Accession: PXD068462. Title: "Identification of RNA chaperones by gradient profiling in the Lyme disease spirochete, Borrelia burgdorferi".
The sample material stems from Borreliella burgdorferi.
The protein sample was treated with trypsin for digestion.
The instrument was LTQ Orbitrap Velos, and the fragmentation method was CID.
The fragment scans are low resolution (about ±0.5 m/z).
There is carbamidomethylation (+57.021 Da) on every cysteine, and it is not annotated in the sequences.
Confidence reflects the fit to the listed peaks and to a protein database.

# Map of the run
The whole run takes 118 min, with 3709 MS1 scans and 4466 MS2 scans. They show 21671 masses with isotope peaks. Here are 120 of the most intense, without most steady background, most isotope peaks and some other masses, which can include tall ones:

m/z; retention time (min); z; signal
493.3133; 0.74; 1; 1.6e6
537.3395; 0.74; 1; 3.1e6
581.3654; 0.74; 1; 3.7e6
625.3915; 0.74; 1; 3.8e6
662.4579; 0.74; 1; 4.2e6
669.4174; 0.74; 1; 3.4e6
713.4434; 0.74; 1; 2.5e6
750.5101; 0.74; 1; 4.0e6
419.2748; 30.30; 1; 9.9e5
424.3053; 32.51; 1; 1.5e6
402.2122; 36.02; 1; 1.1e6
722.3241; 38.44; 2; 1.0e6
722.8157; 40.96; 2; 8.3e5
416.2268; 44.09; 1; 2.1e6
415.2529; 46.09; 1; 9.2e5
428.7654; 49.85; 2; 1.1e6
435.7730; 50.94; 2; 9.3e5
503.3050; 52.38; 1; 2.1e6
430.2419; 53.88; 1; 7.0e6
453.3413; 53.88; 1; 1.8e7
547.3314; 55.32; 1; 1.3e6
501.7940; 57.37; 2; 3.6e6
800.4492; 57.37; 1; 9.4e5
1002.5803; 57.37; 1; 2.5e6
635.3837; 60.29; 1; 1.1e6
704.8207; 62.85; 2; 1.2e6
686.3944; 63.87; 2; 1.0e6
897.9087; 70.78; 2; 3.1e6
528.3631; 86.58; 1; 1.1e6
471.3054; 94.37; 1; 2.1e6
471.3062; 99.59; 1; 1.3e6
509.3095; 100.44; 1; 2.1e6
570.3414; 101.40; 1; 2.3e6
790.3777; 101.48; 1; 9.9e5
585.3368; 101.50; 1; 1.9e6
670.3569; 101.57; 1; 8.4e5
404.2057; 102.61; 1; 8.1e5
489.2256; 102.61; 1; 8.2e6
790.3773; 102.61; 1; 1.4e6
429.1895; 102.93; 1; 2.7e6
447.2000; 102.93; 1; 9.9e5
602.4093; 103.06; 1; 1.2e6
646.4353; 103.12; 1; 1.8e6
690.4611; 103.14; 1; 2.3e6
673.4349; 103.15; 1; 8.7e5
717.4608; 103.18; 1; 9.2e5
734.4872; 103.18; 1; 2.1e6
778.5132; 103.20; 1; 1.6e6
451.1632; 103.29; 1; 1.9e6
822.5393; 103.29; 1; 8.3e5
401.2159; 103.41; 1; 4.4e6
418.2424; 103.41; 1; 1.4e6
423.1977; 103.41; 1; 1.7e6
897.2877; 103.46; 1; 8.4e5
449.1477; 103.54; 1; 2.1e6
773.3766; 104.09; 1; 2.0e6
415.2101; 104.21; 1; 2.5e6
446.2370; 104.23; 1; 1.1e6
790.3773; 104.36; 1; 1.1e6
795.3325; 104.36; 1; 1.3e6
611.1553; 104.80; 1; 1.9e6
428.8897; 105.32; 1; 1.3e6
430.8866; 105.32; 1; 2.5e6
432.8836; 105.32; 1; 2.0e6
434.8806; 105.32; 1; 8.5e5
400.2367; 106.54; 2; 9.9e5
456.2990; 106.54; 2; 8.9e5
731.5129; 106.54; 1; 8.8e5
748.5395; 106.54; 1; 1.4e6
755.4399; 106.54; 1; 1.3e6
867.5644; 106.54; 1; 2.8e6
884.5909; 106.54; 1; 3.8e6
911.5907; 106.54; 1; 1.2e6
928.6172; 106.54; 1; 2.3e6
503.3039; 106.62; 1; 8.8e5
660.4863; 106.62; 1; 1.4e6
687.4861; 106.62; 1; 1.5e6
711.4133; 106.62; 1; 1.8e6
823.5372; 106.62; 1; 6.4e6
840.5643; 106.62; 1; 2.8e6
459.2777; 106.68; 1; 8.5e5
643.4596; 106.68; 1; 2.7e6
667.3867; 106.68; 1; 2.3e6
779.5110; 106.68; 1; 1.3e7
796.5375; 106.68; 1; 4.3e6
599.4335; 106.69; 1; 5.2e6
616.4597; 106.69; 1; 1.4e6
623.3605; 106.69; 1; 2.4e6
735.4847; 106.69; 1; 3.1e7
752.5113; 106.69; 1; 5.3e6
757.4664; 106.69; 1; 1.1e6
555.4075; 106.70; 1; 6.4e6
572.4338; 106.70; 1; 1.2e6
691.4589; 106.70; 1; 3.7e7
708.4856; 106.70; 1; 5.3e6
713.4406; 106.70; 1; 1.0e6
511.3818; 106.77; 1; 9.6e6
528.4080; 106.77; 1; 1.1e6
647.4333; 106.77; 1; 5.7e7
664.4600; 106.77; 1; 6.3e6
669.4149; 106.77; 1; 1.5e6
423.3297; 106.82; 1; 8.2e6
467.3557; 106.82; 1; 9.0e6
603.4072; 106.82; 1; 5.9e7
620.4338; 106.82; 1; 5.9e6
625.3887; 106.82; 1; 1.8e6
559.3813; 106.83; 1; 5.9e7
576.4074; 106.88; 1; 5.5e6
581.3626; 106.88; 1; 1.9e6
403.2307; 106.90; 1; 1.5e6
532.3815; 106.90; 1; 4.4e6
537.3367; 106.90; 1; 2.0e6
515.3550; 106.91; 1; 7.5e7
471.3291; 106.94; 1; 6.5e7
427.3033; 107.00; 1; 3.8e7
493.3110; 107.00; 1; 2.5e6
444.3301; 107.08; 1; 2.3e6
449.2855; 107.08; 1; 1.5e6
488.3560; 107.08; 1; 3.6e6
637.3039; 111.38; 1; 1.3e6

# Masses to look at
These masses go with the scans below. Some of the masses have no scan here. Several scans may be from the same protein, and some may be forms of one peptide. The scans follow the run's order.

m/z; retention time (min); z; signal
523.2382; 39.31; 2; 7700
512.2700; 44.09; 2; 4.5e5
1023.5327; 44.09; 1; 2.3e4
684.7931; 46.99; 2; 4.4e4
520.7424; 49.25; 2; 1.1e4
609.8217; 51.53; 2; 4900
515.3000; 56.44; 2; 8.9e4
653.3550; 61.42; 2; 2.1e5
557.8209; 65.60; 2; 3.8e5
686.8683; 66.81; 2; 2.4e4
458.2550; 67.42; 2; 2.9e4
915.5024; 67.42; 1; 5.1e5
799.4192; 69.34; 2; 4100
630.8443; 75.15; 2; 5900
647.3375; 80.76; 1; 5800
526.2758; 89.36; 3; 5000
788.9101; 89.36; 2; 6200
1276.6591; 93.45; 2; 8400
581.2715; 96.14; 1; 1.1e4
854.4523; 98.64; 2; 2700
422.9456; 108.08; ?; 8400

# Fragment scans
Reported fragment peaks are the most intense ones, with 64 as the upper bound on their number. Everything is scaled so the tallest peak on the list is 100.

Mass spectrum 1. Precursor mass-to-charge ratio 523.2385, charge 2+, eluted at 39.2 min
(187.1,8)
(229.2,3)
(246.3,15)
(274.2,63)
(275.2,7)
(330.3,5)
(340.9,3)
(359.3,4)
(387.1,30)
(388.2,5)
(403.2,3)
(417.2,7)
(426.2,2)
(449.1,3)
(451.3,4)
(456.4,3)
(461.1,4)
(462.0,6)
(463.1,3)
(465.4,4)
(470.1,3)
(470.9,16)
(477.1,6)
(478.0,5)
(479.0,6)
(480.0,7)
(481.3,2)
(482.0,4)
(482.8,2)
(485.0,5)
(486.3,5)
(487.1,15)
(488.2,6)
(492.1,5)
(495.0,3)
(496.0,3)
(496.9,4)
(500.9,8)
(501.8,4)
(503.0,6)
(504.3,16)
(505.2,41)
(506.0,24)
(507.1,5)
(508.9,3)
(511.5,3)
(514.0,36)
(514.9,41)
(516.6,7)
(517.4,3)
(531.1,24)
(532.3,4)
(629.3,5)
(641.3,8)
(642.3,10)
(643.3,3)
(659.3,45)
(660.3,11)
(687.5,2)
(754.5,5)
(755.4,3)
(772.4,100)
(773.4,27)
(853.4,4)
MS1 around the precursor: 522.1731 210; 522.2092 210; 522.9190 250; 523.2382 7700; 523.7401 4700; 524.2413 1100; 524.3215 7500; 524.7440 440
Assignment: SWIQNSHSS
P(correct): 99%
Source protein: Glycerol kinase (glpK, O51257)
What each peak is: 417.2 (y4), 531.1 (y5 +N), 659.3 (y6 +Q), 772.4 (y7 +I), 274.2 (b2 +SW), 387.1 (b3 +I), 629.3 (b5 +QN), 853.4 (b7 +SH), 641.3 (y6-H2O), 642.3 (y6-NH3), 246.3 (a2), 359.3 (a3), 470.9 (b8++ or y8-H2O++), 514.0 (prec-H2O++), 388.2 (b3 iso1), 532.3 (y5 iso1), 643.3 (y6-NH3 iso1), 660.3 (y6 iso1), 773.4 (y7 iso1)

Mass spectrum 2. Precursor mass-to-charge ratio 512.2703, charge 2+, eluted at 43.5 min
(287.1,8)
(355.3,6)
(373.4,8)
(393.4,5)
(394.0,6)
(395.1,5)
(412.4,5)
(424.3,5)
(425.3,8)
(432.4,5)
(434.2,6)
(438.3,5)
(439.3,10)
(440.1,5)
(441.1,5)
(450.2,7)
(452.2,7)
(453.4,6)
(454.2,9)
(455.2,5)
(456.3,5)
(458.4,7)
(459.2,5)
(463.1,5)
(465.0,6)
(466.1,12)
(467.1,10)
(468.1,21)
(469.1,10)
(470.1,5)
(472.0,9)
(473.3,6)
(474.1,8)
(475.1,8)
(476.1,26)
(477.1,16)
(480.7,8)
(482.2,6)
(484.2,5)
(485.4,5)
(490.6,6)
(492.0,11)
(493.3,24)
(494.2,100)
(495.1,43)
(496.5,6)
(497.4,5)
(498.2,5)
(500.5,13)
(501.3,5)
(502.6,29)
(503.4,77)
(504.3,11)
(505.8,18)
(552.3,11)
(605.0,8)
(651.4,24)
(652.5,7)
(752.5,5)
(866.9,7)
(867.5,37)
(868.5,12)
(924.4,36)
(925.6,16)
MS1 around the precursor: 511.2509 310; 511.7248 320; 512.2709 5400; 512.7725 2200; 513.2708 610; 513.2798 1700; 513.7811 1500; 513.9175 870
Assignment: VGDTVLYEK
P(correct): 99%
Source protein: Co-chaperonin GroES (groES, O51683)
What each peak is: 439.3 (y3 +YEK), 552.3 (y4 +L), 651.4 (y5 +V), 752.5 (y6 +T), 867.5 (y7 +D), 434.2 (y7++), 924.4 (y8 +G), 355.3 (b4-H2O), 454.2 (b5-H2O), 503.4 (prec-H2O++), 652.5 (y5 iso1), 868.5 (y7 iso1), 925.6 (y8 iso1)

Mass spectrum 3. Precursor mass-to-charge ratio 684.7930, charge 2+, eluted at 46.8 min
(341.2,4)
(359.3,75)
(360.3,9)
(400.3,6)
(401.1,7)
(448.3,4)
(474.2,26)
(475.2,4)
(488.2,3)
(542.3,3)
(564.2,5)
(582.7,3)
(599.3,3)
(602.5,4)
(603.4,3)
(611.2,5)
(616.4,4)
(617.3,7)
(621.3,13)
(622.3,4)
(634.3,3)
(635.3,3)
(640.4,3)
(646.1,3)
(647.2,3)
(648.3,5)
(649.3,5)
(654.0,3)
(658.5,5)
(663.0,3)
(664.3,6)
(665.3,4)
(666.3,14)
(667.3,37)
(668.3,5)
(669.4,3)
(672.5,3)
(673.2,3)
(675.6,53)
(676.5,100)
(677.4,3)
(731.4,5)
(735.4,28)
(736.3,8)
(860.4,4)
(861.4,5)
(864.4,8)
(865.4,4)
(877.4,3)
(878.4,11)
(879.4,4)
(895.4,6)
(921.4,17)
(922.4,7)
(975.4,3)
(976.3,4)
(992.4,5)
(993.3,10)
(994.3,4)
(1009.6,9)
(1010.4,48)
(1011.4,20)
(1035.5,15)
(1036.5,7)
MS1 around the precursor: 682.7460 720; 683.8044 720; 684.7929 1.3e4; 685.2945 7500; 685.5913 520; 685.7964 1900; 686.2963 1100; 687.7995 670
Assignment: FGENGENFDPSR
P(correct): 99%
Source protein: Protein GrpE (grpE, P28609)
What each peak is: 359.3 (y3 +PSR), 474.2 (y4 +D), 621.3 (y5 +F), 735.4 (y6 +N), 864.4 (y7 +E), 921.4 (y8 +G), 1035.5 (y9 +N), 634.3 (b6), 895.4 (b8 +NF), 1010.4 (b9 +D), 341.2 (y3-H2O), 488.2 (b5-NH3), 617.3 (b6-NH3), 731.4 (b7-NH3), 877.4 (b8-H2O), 878.4 (b8-NH3), 992.4 (b9-H2O), 993.3 (b9-NH3), 675.6 (prec-H2O++), 360.3 (y3 iso1), 475.2 (y4 iso1), 622.3 (y5 iso1), 736.3 (y6 iso1), 865.4 (y7 iso1), 879.4 (b8-NH3 iso1), 922.4 (y8 iso1), 994.3 (b9-NH3 iso1), 1011.4 (b9 iso1), 1036.5 (y9 iso1)

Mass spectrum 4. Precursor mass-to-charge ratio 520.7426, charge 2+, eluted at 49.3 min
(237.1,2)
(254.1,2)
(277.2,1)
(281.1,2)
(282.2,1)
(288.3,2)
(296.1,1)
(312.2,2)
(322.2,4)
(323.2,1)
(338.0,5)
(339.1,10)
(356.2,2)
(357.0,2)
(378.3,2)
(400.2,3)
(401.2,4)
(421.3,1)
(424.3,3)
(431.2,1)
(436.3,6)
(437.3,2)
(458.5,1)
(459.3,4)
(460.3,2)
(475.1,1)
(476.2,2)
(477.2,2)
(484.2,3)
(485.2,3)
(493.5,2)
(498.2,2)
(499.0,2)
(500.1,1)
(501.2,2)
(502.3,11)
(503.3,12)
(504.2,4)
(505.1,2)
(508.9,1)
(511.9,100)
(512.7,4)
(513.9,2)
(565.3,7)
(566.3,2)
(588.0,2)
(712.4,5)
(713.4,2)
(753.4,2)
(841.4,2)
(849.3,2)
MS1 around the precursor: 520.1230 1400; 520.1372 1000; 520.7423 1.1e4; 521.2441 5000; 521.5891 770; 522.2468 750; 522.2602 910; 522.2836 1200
Assignment: QAEFENFR
P(correct): 85%
Could also be: anything else (15%)
Source protein: Protein GrpE (grpE, P28609)
What each peak is: 322.2 (y2 +FR), 436.3 (y3 +N), 565.3 (y4 +E), 712.4 (y5 +F), 841.4 (y6 +E), 476.2 (b4), 312.2 (b3-NH3), 459.3 (b4-NH3), 511.9 (prec-H2O++), 437.3 (y3 iso1), 566.3 (y4 iso1), 713.4 (y5 iso1)

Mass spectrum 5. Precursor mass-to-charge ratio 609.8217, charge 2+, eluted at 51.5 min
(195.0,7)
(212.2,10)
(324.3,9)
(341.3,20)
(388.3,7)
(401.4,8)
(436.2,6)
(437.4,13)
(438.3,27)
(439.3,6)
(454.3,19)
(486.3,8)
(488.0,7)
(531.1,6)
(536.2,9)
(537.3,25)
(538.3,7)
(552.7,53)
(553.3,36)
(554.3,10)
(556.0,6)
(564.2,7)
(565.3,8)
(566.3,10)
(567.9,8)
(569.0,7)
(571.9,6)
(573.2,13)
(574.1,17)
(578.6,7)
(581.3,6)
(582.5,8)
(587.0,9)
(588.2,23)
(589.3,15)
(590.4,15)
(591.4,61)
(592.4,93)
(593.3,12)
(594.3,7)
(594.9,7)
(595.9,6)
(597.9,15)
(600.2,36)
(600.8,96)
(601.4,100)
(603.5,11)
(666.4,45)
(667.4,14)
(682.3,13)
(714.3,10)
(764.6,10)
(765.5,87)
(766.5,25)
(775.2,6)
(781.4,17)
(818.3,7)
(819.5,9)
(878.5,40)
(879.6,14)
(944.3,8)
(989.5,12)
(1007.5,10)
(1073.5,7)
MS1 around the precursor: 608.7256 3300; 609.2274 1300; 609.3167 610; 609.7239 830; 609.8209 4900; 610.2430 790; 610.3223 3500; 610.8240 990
Assignment: NPEIVEVYQK
P(correct): 99%
Source protein: Protein GrpE (grpE, P28609)
What each peak is: 438.3 (y3 +YQK), 537.3 (y4 +V), 666.4 (y5 +E), 765.5 (y6 +V), 878.5 (y7 +I), 1007.5 (y8 +E), 552.7 (y9++ +P), 212.2 (b2 +NP), 341.3 (b3 +E), 454.3 (b4 +I), 553.3 (b5 +V), 682.3 (b6 +E), 781.4 (b7 +V), 989.5 (y8-H2O), 195.0 (b2-NH3), 324.3 (b3-NH3), 436.2 (b4-H2O), 437.4 (b4-NH3), 600.8 (prec-H2O++), 439.3 (y3 iso1), 538.3 (y4 iso1), 554.3 (b5 iso1), 667.4 (y5 iso1), 766.5 (y6 iso1), 879.6 (y7 iso1)

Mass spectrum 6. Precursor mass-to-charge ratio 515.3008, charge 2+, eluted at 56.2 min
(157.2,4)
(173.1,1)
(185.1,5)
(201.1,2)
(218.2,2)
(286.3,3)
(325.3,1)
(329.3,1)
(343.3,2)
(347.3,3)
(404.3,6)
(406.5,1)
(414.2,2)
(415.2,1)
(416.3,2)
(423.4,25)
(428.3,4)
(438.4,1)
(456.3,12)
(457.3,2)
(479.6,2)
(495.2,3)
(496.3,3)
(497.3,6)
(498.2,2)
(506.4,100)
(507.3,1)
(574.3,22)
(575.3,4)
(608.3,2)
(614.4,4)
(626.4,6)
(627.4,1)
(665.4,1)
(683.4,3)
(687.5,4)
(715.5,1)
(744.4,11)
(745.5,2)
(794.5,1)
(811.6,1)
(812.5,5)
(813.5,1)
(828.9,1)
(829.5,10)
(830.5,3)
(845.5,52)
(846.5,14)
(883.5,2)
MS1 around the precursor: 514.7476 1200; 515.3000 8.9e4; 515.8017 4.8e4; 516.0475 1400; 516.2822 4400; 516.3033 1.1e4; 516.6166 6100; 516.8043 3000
Assignment: AITGLGLGEAK
P(correct): 99%
Source protein: Large ribosomal subunit protein bL12 (rplL, O51351)
What each peak is: 218.2 (y2 +AK), 347.3 (y3 +E), 404.3 (y4 +G), 574.3 (y6 +GL), 687.5 (y7 +L), 744.4 (y8 +G), 845.5 (y9 +T), 423.4 (y9++), 185.1 (b2 +AI), 286.3 (b3 +T), 343.3 (b4 +G), 456.3 (b5 +L), 626.4 (b7 +GL), 683.4 (b8 +G), 812.5 (b9 +E), 883.5 (b10 +A), 608.3 (b7-H2O), 157.2 (a2), 428.3 (a5), 506.4 (prec-H2O++), 457.3 (b5 iso1), 575.3 (y6 iso1), 627.4 (b7 iso1), 745.5 (y8 iso1), 813.5 (b9 iso1), 846.5 (y9 iso1)

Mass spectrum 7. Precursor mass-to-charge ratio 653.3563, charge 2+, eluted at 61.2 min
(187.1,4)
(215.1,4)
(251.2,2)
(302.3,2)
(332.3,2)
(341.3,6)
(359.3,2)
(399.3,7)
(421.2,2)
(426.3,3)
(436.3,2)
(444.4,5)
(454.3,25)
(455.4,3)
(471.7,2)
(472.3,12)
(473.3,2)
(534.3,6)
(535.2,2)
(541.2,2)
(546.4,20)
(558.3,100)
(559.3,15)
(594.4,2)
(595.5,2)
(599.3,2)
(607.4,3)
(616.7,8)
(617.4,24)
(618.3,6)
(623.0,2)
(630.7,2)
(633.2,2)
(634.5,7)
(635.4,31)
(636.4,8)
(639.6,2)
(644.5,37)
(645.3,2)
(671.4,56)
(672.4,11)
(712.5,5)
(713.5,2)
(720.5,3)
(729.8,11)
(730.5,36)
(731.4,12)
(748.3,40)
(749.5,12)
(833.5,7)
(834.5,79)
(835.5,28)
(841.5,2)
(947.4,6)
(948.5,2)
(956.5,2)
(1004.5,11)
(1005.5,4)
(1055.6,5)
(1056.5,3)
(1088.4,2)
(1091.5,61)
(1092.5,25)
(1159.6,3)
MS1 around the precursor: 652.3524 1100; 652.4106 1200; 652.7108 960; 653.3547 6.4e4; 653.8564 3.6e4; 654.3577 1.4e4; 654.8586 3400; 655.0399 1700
Assignment: TISGLYIPENAK
P(correct): 99%
Source protein: Co-chaperonin GroES (groES, O51683)
What each peak is: 558.3 (y5), 671.4 (y6 +I), 834.5 (y7 +Y), 947.4 (y8 +L), 1004.5 (y9 +G), 1091.5 (y10 +S), 546.4 (y10++), 215.1 (b2 +TI), 302.3 (b3 +S), 359.3 (b4 +G), 472.3 (b5 +L), 635.4 (b6 +Y), 748.3 (b7 +I), 1088.4 (b10 +PEN), 1159.6 (b11 +A), 541.2 (y5-NH3), 341.3 (b4-H2O), 454.3 (b5-H2O), 617.4 (b6-H2O), 730.5 (b7-H2O), 956.5 (b9-H2O), 187.1 (a2), 607.4 (a6), 720.5 (a7), 644.5 (prec-H2O++), 455.4 (b5-H2O iso1), 473.3 (b5 iso1), 559.3 (y5 iso1), 618.3 (b6-H2O iso1), 636.4 (b6 iso1), 672.4 (y6 iso1), 731.4 (b7-H2O iso1), 749.5 (b7 iso1), 835.5 (y7 iso1), 948.5 (y8 iso1), 1005.5 (y9 iso1), 1092.5 (y10 iso1)

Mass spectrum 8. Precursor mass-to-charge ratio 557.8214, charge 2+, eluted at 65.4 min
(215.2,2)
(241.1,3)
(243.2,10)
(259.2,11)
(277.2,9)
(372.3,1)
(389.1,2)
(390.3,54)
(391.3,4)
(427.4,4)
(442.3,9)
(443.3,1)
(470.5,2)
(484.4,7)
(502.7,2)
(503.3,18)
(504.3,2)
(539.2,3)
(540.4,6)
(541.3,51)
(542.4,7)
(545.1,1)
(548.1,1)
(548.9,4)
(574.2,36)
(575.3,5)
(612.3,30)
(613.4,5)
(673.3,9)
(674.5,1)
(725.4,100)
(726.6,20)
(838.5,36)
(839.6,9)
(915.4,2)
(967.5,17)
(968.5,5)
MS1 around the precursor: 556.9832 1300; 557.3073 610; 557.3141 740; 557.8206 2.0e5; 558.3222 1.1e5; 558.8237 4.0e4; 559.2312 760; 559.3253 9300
Assignment: AKEIVAIIEE
P(correct): 99%
Source protein: Co-chaperonin GroES (groES, O51683)
What each peak is: 277.2 (y2 +EE), 390.3 (y3 +I), 503.3 (y4 +I), 574.2 (y5 +A), 673.3 (y6 +V), 915.4 (y8 +EI), 442.3 (b4), 541.3 (b5 +V), 612.3 (b6 +A), 725.4 (b7 +I), 838.5 (b8 +I), 967.5 (b9 +E), 484.4 (b9++), 259.2 (y2-H2O), 548.9 (prec-H2O++), 391.3 (y3 iso1), 443.3 (b4 iso1), 504.3 (y4 iso1), 542.4 (b5 iso1), 575.3 (y5 iso1), 613.4 (b6 iso1), 674.5 (y6 iso1), 726.6 (b7 iso1), 839.6 (b8 iso1), 968.5 (b9 iso1)

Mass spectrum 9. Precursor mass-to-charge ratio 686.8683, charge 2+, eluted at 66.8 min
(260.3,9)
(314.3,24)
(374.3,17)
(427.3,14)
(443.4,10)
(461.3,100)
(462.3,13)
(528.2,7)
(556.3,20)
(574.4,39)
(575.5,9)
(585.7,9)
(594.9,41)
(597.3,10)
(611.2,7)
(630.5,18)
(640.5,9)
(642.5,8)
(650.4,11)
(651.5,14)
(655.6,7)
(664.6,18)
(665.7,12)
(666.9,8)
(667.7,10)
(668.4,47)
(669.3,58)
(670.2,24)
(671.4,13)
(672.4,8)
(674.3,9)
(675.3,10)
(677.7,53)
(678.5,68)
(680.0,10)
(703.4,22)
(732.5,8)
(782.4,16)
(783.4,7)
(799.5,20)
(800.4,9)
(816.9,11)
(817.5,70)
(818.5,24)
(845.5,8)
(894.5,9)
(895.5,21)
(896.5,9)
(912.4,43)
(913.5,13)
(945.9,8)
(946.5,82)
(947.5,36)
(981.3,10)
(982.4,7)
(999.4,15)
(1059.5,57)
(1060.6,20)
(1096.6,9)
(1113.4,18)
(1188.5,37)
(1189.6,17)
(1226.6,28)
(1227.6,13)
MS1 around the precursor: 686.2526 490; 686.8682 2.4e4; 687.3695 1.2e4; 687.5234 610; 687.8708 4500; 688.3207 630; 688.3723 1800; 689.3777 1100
Assignment: IAELENEISNLK
P(correct): 99%
Source protein: Protein GrpE (grpE, P28609)
What each peak is: 260.3 (y2 +LK), 374.3 (y3 +N), 461.3 (y4 +S), 574.4 (y5 +I), 703.4 (y6 +E), 817.5 (y7 +N), 946.5 (y8 +E), 1059.5 (y9 +L), 1188.5 (y10 +E), 594.9 (y10++), 630.5 (y11++ +A), 314.3 (b3 +IAE), 427.3 (b4 +L), 556.3 (b5 +E), 799.5 (b7 +NE), 912.4 (b8 +I), 999.4 (b9 +S), 1113.4 (b10 +N), 1226.6 (b11 +L), 782.4 (b7-NH3), 894.5 (b8-H2O), 895.5 (b8-NH3), 981.3 (b9-H2O), 1096.6 (b10-NH3), 528.2 (a5), 677.7 (prec-H2O++), 462.3 (y4 iso1), 575.5 (y5 iso1), 783.4 (b7-NH3 iso1), 800.4 (b7 iso1), 818.5 (y7 iso1), 896.5 (b8-NH3 iso1), 913.5 (b8 iso1), 947.5 (y8 iso1), 1060.6 (y9 iso1), 1189.6 (y10 iso1), 1227.6 (b11 iso1)

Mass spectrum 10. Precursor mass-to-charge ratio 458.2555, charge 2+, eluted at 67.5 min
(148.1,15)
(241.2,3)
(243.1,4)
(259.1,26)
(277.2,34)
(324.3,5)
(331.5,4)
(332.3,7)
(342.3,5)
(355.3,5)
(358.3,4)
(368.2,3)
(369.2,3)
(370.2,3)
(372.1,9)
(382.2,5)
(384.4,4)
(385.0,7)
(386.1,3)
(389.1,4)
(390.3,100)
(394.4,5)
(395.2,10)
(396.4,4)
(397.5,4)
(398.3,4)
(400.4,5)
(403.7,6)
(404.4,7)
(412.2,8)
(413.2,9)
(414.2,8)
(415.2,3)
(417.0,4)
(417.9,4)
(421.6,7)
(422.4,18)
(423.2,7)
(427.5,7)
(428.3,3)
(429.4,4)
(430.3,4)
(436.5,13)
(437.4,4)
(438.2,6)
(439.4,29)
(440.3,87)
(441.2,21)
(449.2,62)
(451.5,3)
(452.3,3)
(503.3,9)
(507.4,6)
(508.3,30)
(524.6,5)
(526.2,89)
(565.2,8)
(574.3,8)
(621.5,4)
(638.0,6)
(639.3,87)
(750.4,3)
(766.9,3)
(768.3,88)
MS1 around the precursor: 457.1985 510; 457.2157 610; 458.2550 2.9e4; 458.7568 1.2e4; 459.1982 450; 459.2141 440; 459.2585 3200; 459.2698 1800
Against scan 8, the neutral mass is about 199.13 Da lighter. Shared peaks include that scan's y2, y3, y4 and y5. Moved by the same mass: that scan's b4 to 243.1 (b2 here), b5 to 342.3 (b3 here), b6 to 413.2 (b4 here), b7 to 526.2 (b5 here), b8 to 639.3 (b6 here).
Assignment: EIVAIIEE
P(correct): 99%
Source protein: Co-chaperonin GroES (groES, O51683)
What each peak is: 148.1 (y1 +E), 277.2 (y2 +E), 390.3 (y3 +I), 503.3 (y4 +I), 574.3 (y5 +A), 243.1 (b2 +EI), 342.3 (b3 +V), 413.2 (b4 +A), 526.2 (b5 +I), 639.3 (b6 +I), 768.3 (b7 +E), 259.1 (y2-H2O), 372.1 (y3-H2O), 324.3 (b3-H2O), 395.2 (b4-H2O), 508.3 (b5-H2O), 750.4 (b7-H2O), 449.2 (prec-H2O++), 396.4 (b4-H2O iso1)

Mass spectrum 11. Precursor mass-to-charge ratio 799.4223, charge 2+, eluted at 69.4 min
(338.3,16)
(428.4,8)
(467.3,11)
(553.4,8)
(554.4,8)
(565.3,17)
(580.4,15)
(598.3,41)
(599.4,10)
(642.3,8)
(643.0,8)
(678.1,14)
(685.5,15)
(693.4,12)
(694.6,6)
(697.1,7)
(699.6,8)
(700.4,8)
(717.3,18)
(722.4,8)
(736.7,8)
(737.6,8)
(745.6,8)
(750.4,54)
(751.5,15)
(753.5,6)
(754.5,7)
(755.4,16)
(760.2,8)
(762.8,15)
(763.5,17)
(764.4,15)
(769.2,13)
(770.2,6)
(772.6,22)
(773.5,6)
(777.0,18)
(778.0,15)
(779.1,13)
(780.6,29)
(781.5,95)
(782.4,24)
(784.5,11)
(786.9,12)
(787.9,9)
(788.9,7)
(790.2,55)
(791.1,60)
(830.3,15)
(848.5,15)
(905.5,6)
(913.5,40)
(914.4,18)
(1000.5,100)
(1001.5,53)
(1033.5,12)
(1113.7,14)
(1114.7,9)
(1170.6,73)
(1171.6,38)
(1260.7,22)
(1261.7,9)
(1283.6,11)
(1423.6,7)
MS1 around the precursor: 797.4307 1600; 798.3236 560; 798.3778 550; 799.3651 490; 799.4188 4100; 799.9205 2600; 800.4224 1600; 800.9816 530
Assignment: SGVALGISYGQNLYR
P(correct): 99%
Source protein: p66 protein (Q44881)
What each peak is: 338.3 (y2 +YR), 565.3 (y4 +NL), 693.4 (y5 +Q), 750.4 (y6 +G), 913.5 (y7 +Y), 1000.5 (y8 +S), 1113.7 (y9 +I), 1170.6 (y10 +G), 1283.6 (y11 +L), 642.3 (y11++), 678.1 (y12++ +A), 428.4 (b5), 598.3 (b7 +GI), 685.5 (b8 +S), 848.5 (b9 +Y), 905.5 (b10 +G), 1033.5 (b11 +Q), 1260.7 (b13 +NL), 1423.6 (b14 +Y), 467.3 (b6-H2O), 580.4 (b7-H2O), 790.2 (prec-H2O++), 599.4 (b7 iso1), 751.5 (y6 iso1), 914.4 (y7 iso1), 1001.5 (y8 iso1), 1114.7 (y9 iso1), 1171.6 (y10 iso1), 1261.7 (b13 iso1)

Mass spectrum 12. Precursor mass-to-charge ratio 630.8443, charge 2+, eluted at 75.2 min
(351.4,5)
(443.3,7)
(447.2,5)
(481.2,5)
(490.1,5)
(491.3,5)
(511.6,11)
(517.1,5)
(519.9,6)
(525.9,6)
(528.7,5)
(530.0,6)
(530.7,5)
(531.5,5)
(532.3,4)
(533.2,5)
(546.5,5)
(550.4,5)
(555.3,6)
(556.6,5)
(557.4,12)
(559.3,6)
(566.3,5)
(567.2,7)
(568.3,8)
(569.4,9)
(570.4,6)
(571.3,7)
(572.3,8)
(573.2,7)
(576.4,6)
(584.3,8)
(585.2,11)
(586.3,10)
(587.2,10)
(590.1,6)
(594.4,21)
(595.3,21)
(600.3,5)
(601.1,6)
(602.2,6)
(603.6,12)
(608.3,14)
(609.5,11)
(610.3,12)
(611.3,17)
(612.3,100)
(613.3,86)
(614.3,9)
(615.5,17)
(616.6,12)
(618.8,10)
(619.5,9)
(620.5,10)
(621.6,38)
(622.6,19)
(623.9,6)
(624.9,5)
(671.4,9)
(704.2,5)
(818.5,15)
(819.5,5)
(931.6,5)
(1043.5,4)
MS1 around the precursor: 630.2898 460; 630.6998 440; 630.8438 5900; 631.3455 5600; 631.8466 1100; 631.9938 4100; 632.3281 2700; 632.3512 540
Assignment: SLELFNPEIAK
P(correct): 90%
Source protein: Oligopeptide permease periplasmic binding protein (plpB, O54584)
What each peak is: 557.4 (y5), 671.4 (y6 +N), 818.5 (y7 +F), 931.6 (y8 +L), 572.3 (b5-H2O), 621.6 (prec-H2O++), 819.5 (y7 iso1)

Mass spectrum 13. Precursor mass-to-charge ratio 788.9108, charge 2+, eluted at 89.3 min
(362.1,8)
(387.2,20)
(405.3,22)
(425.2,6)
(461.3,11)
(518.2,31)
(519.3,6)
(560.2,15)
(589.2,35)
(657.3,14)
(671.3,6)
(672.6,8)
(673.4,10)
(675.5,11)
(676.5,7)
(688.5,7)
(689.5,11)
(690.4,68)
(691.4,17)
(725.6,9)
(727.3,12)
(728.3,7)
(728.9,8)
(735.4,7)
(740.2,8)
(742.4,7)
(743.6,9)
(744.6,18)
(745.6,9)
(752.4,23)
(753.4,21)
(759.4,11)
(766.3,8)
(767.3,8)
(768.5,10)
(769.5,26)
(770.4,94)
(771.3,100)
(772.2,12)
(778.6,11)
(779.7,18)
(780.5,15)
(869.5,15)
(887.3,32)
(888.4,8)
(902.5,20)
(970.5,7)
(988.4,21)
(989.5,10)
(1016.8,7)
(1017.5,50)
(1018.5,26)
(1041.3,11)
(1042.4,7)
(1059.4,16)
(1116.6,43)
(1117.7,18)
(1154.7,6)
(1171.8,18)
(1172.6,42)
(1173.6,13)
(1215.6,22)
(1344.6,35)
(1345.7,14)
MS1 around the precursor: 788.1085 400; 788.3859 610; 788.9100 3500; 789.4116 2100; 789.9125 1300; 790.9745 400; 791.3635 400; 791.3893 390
Assignment: TMEVVDLVTAIEEK
P(correct): 99%
Source protein: Large ribosomal subunit protein bL12 (rplL, O51351)
What each peak is: 518.2 (y4), 589.2 (y5 +A), 690.4 (y6 +T), 902.5 (y8 +LV), 1017.5 (y9 +D), 1116.6 (y10 +V), 1215.6 (y11 +V), 1344.6 (y12 +E), 362.1 (b3 +TME), 560.2 (b5 +VV), 887.3 (b8 +DLV), 988.4 (b9 +T), 1059.4 (b10 +A), 1172.6 (b11 +I), 657.3 (b6-H2O), 770.4 (b7-H2O), 970.5 (b9-H2O), 1154.7 (b11-H2O), 673.4 (y6-NH3 or y12++), 779.7 (prec-H2O++), 519.3 (y4 iso1), 691.4 (y6 iso1), 888.4 (b8 iso1), 989.5 (b9 iso1), 1018.5 (y9 iso1), 1117.7 (y10 iso1), 1173.6 (b11 iso1), 1345.7 (y12 iso1)

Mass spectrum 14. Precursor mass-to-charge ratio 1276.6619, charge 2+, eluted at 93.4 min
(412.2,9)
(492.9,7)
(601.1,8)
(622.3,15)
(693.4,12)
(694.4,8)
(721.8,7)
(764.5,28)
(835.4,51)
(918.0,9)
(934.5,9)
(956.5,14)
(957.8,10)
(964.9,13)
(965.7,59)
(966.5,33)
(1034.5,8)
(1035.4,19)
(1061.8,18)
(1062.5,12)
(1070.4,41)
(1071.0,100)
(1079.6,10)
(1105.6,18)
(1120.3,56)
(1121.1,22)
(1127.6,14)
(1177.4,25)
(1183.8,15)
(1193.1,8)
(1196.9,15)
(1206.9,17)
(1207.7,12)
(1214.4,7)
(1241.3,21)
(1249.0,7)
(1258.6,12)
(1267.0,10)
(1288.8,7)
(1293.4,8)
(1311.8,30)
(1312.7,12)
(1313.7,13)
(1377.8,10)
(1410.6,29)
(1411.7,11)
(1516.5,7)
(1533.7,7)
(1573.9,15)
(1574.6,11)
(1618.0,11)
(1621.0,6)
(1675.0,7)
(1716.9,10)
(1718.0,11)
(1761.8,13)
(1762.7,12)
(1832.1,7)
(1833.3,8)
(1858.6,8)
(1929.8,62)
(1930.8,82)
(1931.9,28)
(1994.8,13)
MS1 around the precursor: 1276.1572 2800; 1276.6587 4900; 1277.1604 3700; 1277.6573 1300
Assignment: unknown

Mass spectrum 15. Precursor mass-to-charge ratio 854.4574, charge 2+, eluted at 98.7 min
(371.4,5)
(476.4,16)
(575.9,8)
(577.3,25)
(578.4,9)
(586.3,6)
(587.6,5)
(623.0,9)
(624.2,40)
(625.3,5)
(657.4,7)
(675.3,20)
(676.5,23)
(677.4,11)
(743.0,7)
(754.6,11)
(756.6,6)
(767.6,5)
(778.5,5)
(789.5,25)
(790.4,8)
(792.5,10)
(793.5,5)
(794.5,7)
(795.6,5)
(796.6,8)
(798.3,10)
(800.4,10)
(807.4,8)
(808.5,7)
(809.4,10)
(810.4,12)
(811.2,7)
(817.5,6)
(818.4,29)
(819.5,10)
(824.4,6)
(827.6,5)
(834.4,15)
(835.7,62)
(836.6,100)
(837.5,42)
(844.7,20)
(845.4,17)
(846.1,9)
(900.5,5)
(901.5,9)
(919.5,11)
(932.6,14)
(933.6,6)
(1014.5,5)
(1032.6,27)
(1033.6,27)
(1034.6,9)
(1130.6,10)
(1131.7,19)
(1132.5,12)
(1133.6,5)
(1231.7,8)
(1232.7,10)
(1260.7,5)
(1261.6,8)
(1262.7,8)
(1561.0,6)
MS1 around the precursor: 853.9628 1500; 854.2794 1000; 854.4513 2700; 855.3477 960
Assignment: HIPVVTQGSNVQSLTQ
P(correct): 45%
Could also be: anything else (55%)
Source protein: Complement C3 (C3, Q2UVX4, Bos taurus), a common contaminant, if the peptide is right
What each peak is: 675.3 (y6), 789.5 (y7 +N), 1261.6 (y12), 919.5 (b9), 1033.6 (b10 +N), 1260.7 (b12 +VQ), 657.4 (y6-H2O), 901.5 (b9-H2O), 845.4 (prec-H2O++), 790.4 (y7 iso1), 1034.6 (b10 iso1)

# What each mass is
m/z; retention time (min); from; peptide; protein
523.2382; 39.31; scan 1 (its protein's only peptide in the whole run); SWIQNSHSS; glpK (rests on one peptide)
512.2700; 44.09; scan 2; VGDTVLYEK; groES
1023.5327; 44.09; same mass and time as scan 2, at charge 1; VGDTVLYEK; groES
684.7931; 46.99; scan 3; FGENGENFDPSR; grpE
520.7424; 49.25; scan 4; QAEFENFR; grpE
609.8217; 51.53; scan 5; NPEIVEVYQK; grpE
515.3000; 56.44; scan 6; AITGLGLGEAK; rplL
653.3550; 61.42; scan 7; TISGLYIPENAK; groES
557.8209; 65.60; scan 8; AKEIVAIIEE; groES
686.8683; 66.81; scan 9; IAELENEISNLK; grpE
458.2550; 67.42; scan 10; EIVAIIEE; groES
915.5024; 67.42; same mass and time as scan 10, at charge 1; EIVAIIEE; groES
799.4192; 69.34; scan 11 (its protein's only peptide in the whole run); SGVALGISYGQNLYR; p66 protein (Q44881) (rests on one peptide)
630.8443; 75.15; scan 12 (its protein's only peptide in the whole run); SLELFNPEIAK; plpB (rests on one peptide)
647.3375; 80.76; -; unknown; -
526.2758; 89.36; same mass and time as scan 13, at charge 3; TMEVVDLVTAIEEK; rplL
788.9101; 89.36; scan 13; TMEVVDLVTAIEEK; rplL
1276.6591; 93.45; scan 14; unknown; -
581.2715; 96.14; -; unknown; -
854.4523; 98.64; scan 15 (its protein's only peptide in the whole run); HIPVVTQGSNVQSLTQ (only a guess); C3 of Bos taurus, a contaminant, if the peptide is right (rests on one peptide)
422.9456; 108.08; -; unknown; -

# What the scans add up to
- Scans 2, 7, 8 and 10: 4 peptides of Co-chaperonin GroES (groES, O51683). These scans cover residues 22-33, 55-63 and 81-90 of its 90 residues.
- Scans 3, 4, 5 and 9: 4 peptides of Protein GrpE (grpE, P28609). These scans cover residues 38-49, 56-63, 132-143 and 157-166 of its 187 residues.
- Scans 6 and 13: 2 peptides of Large ribosomal subunit protein bL12 (rplL, O51351). These scans cover residues 17-30 and 78-88 of its 124 residues.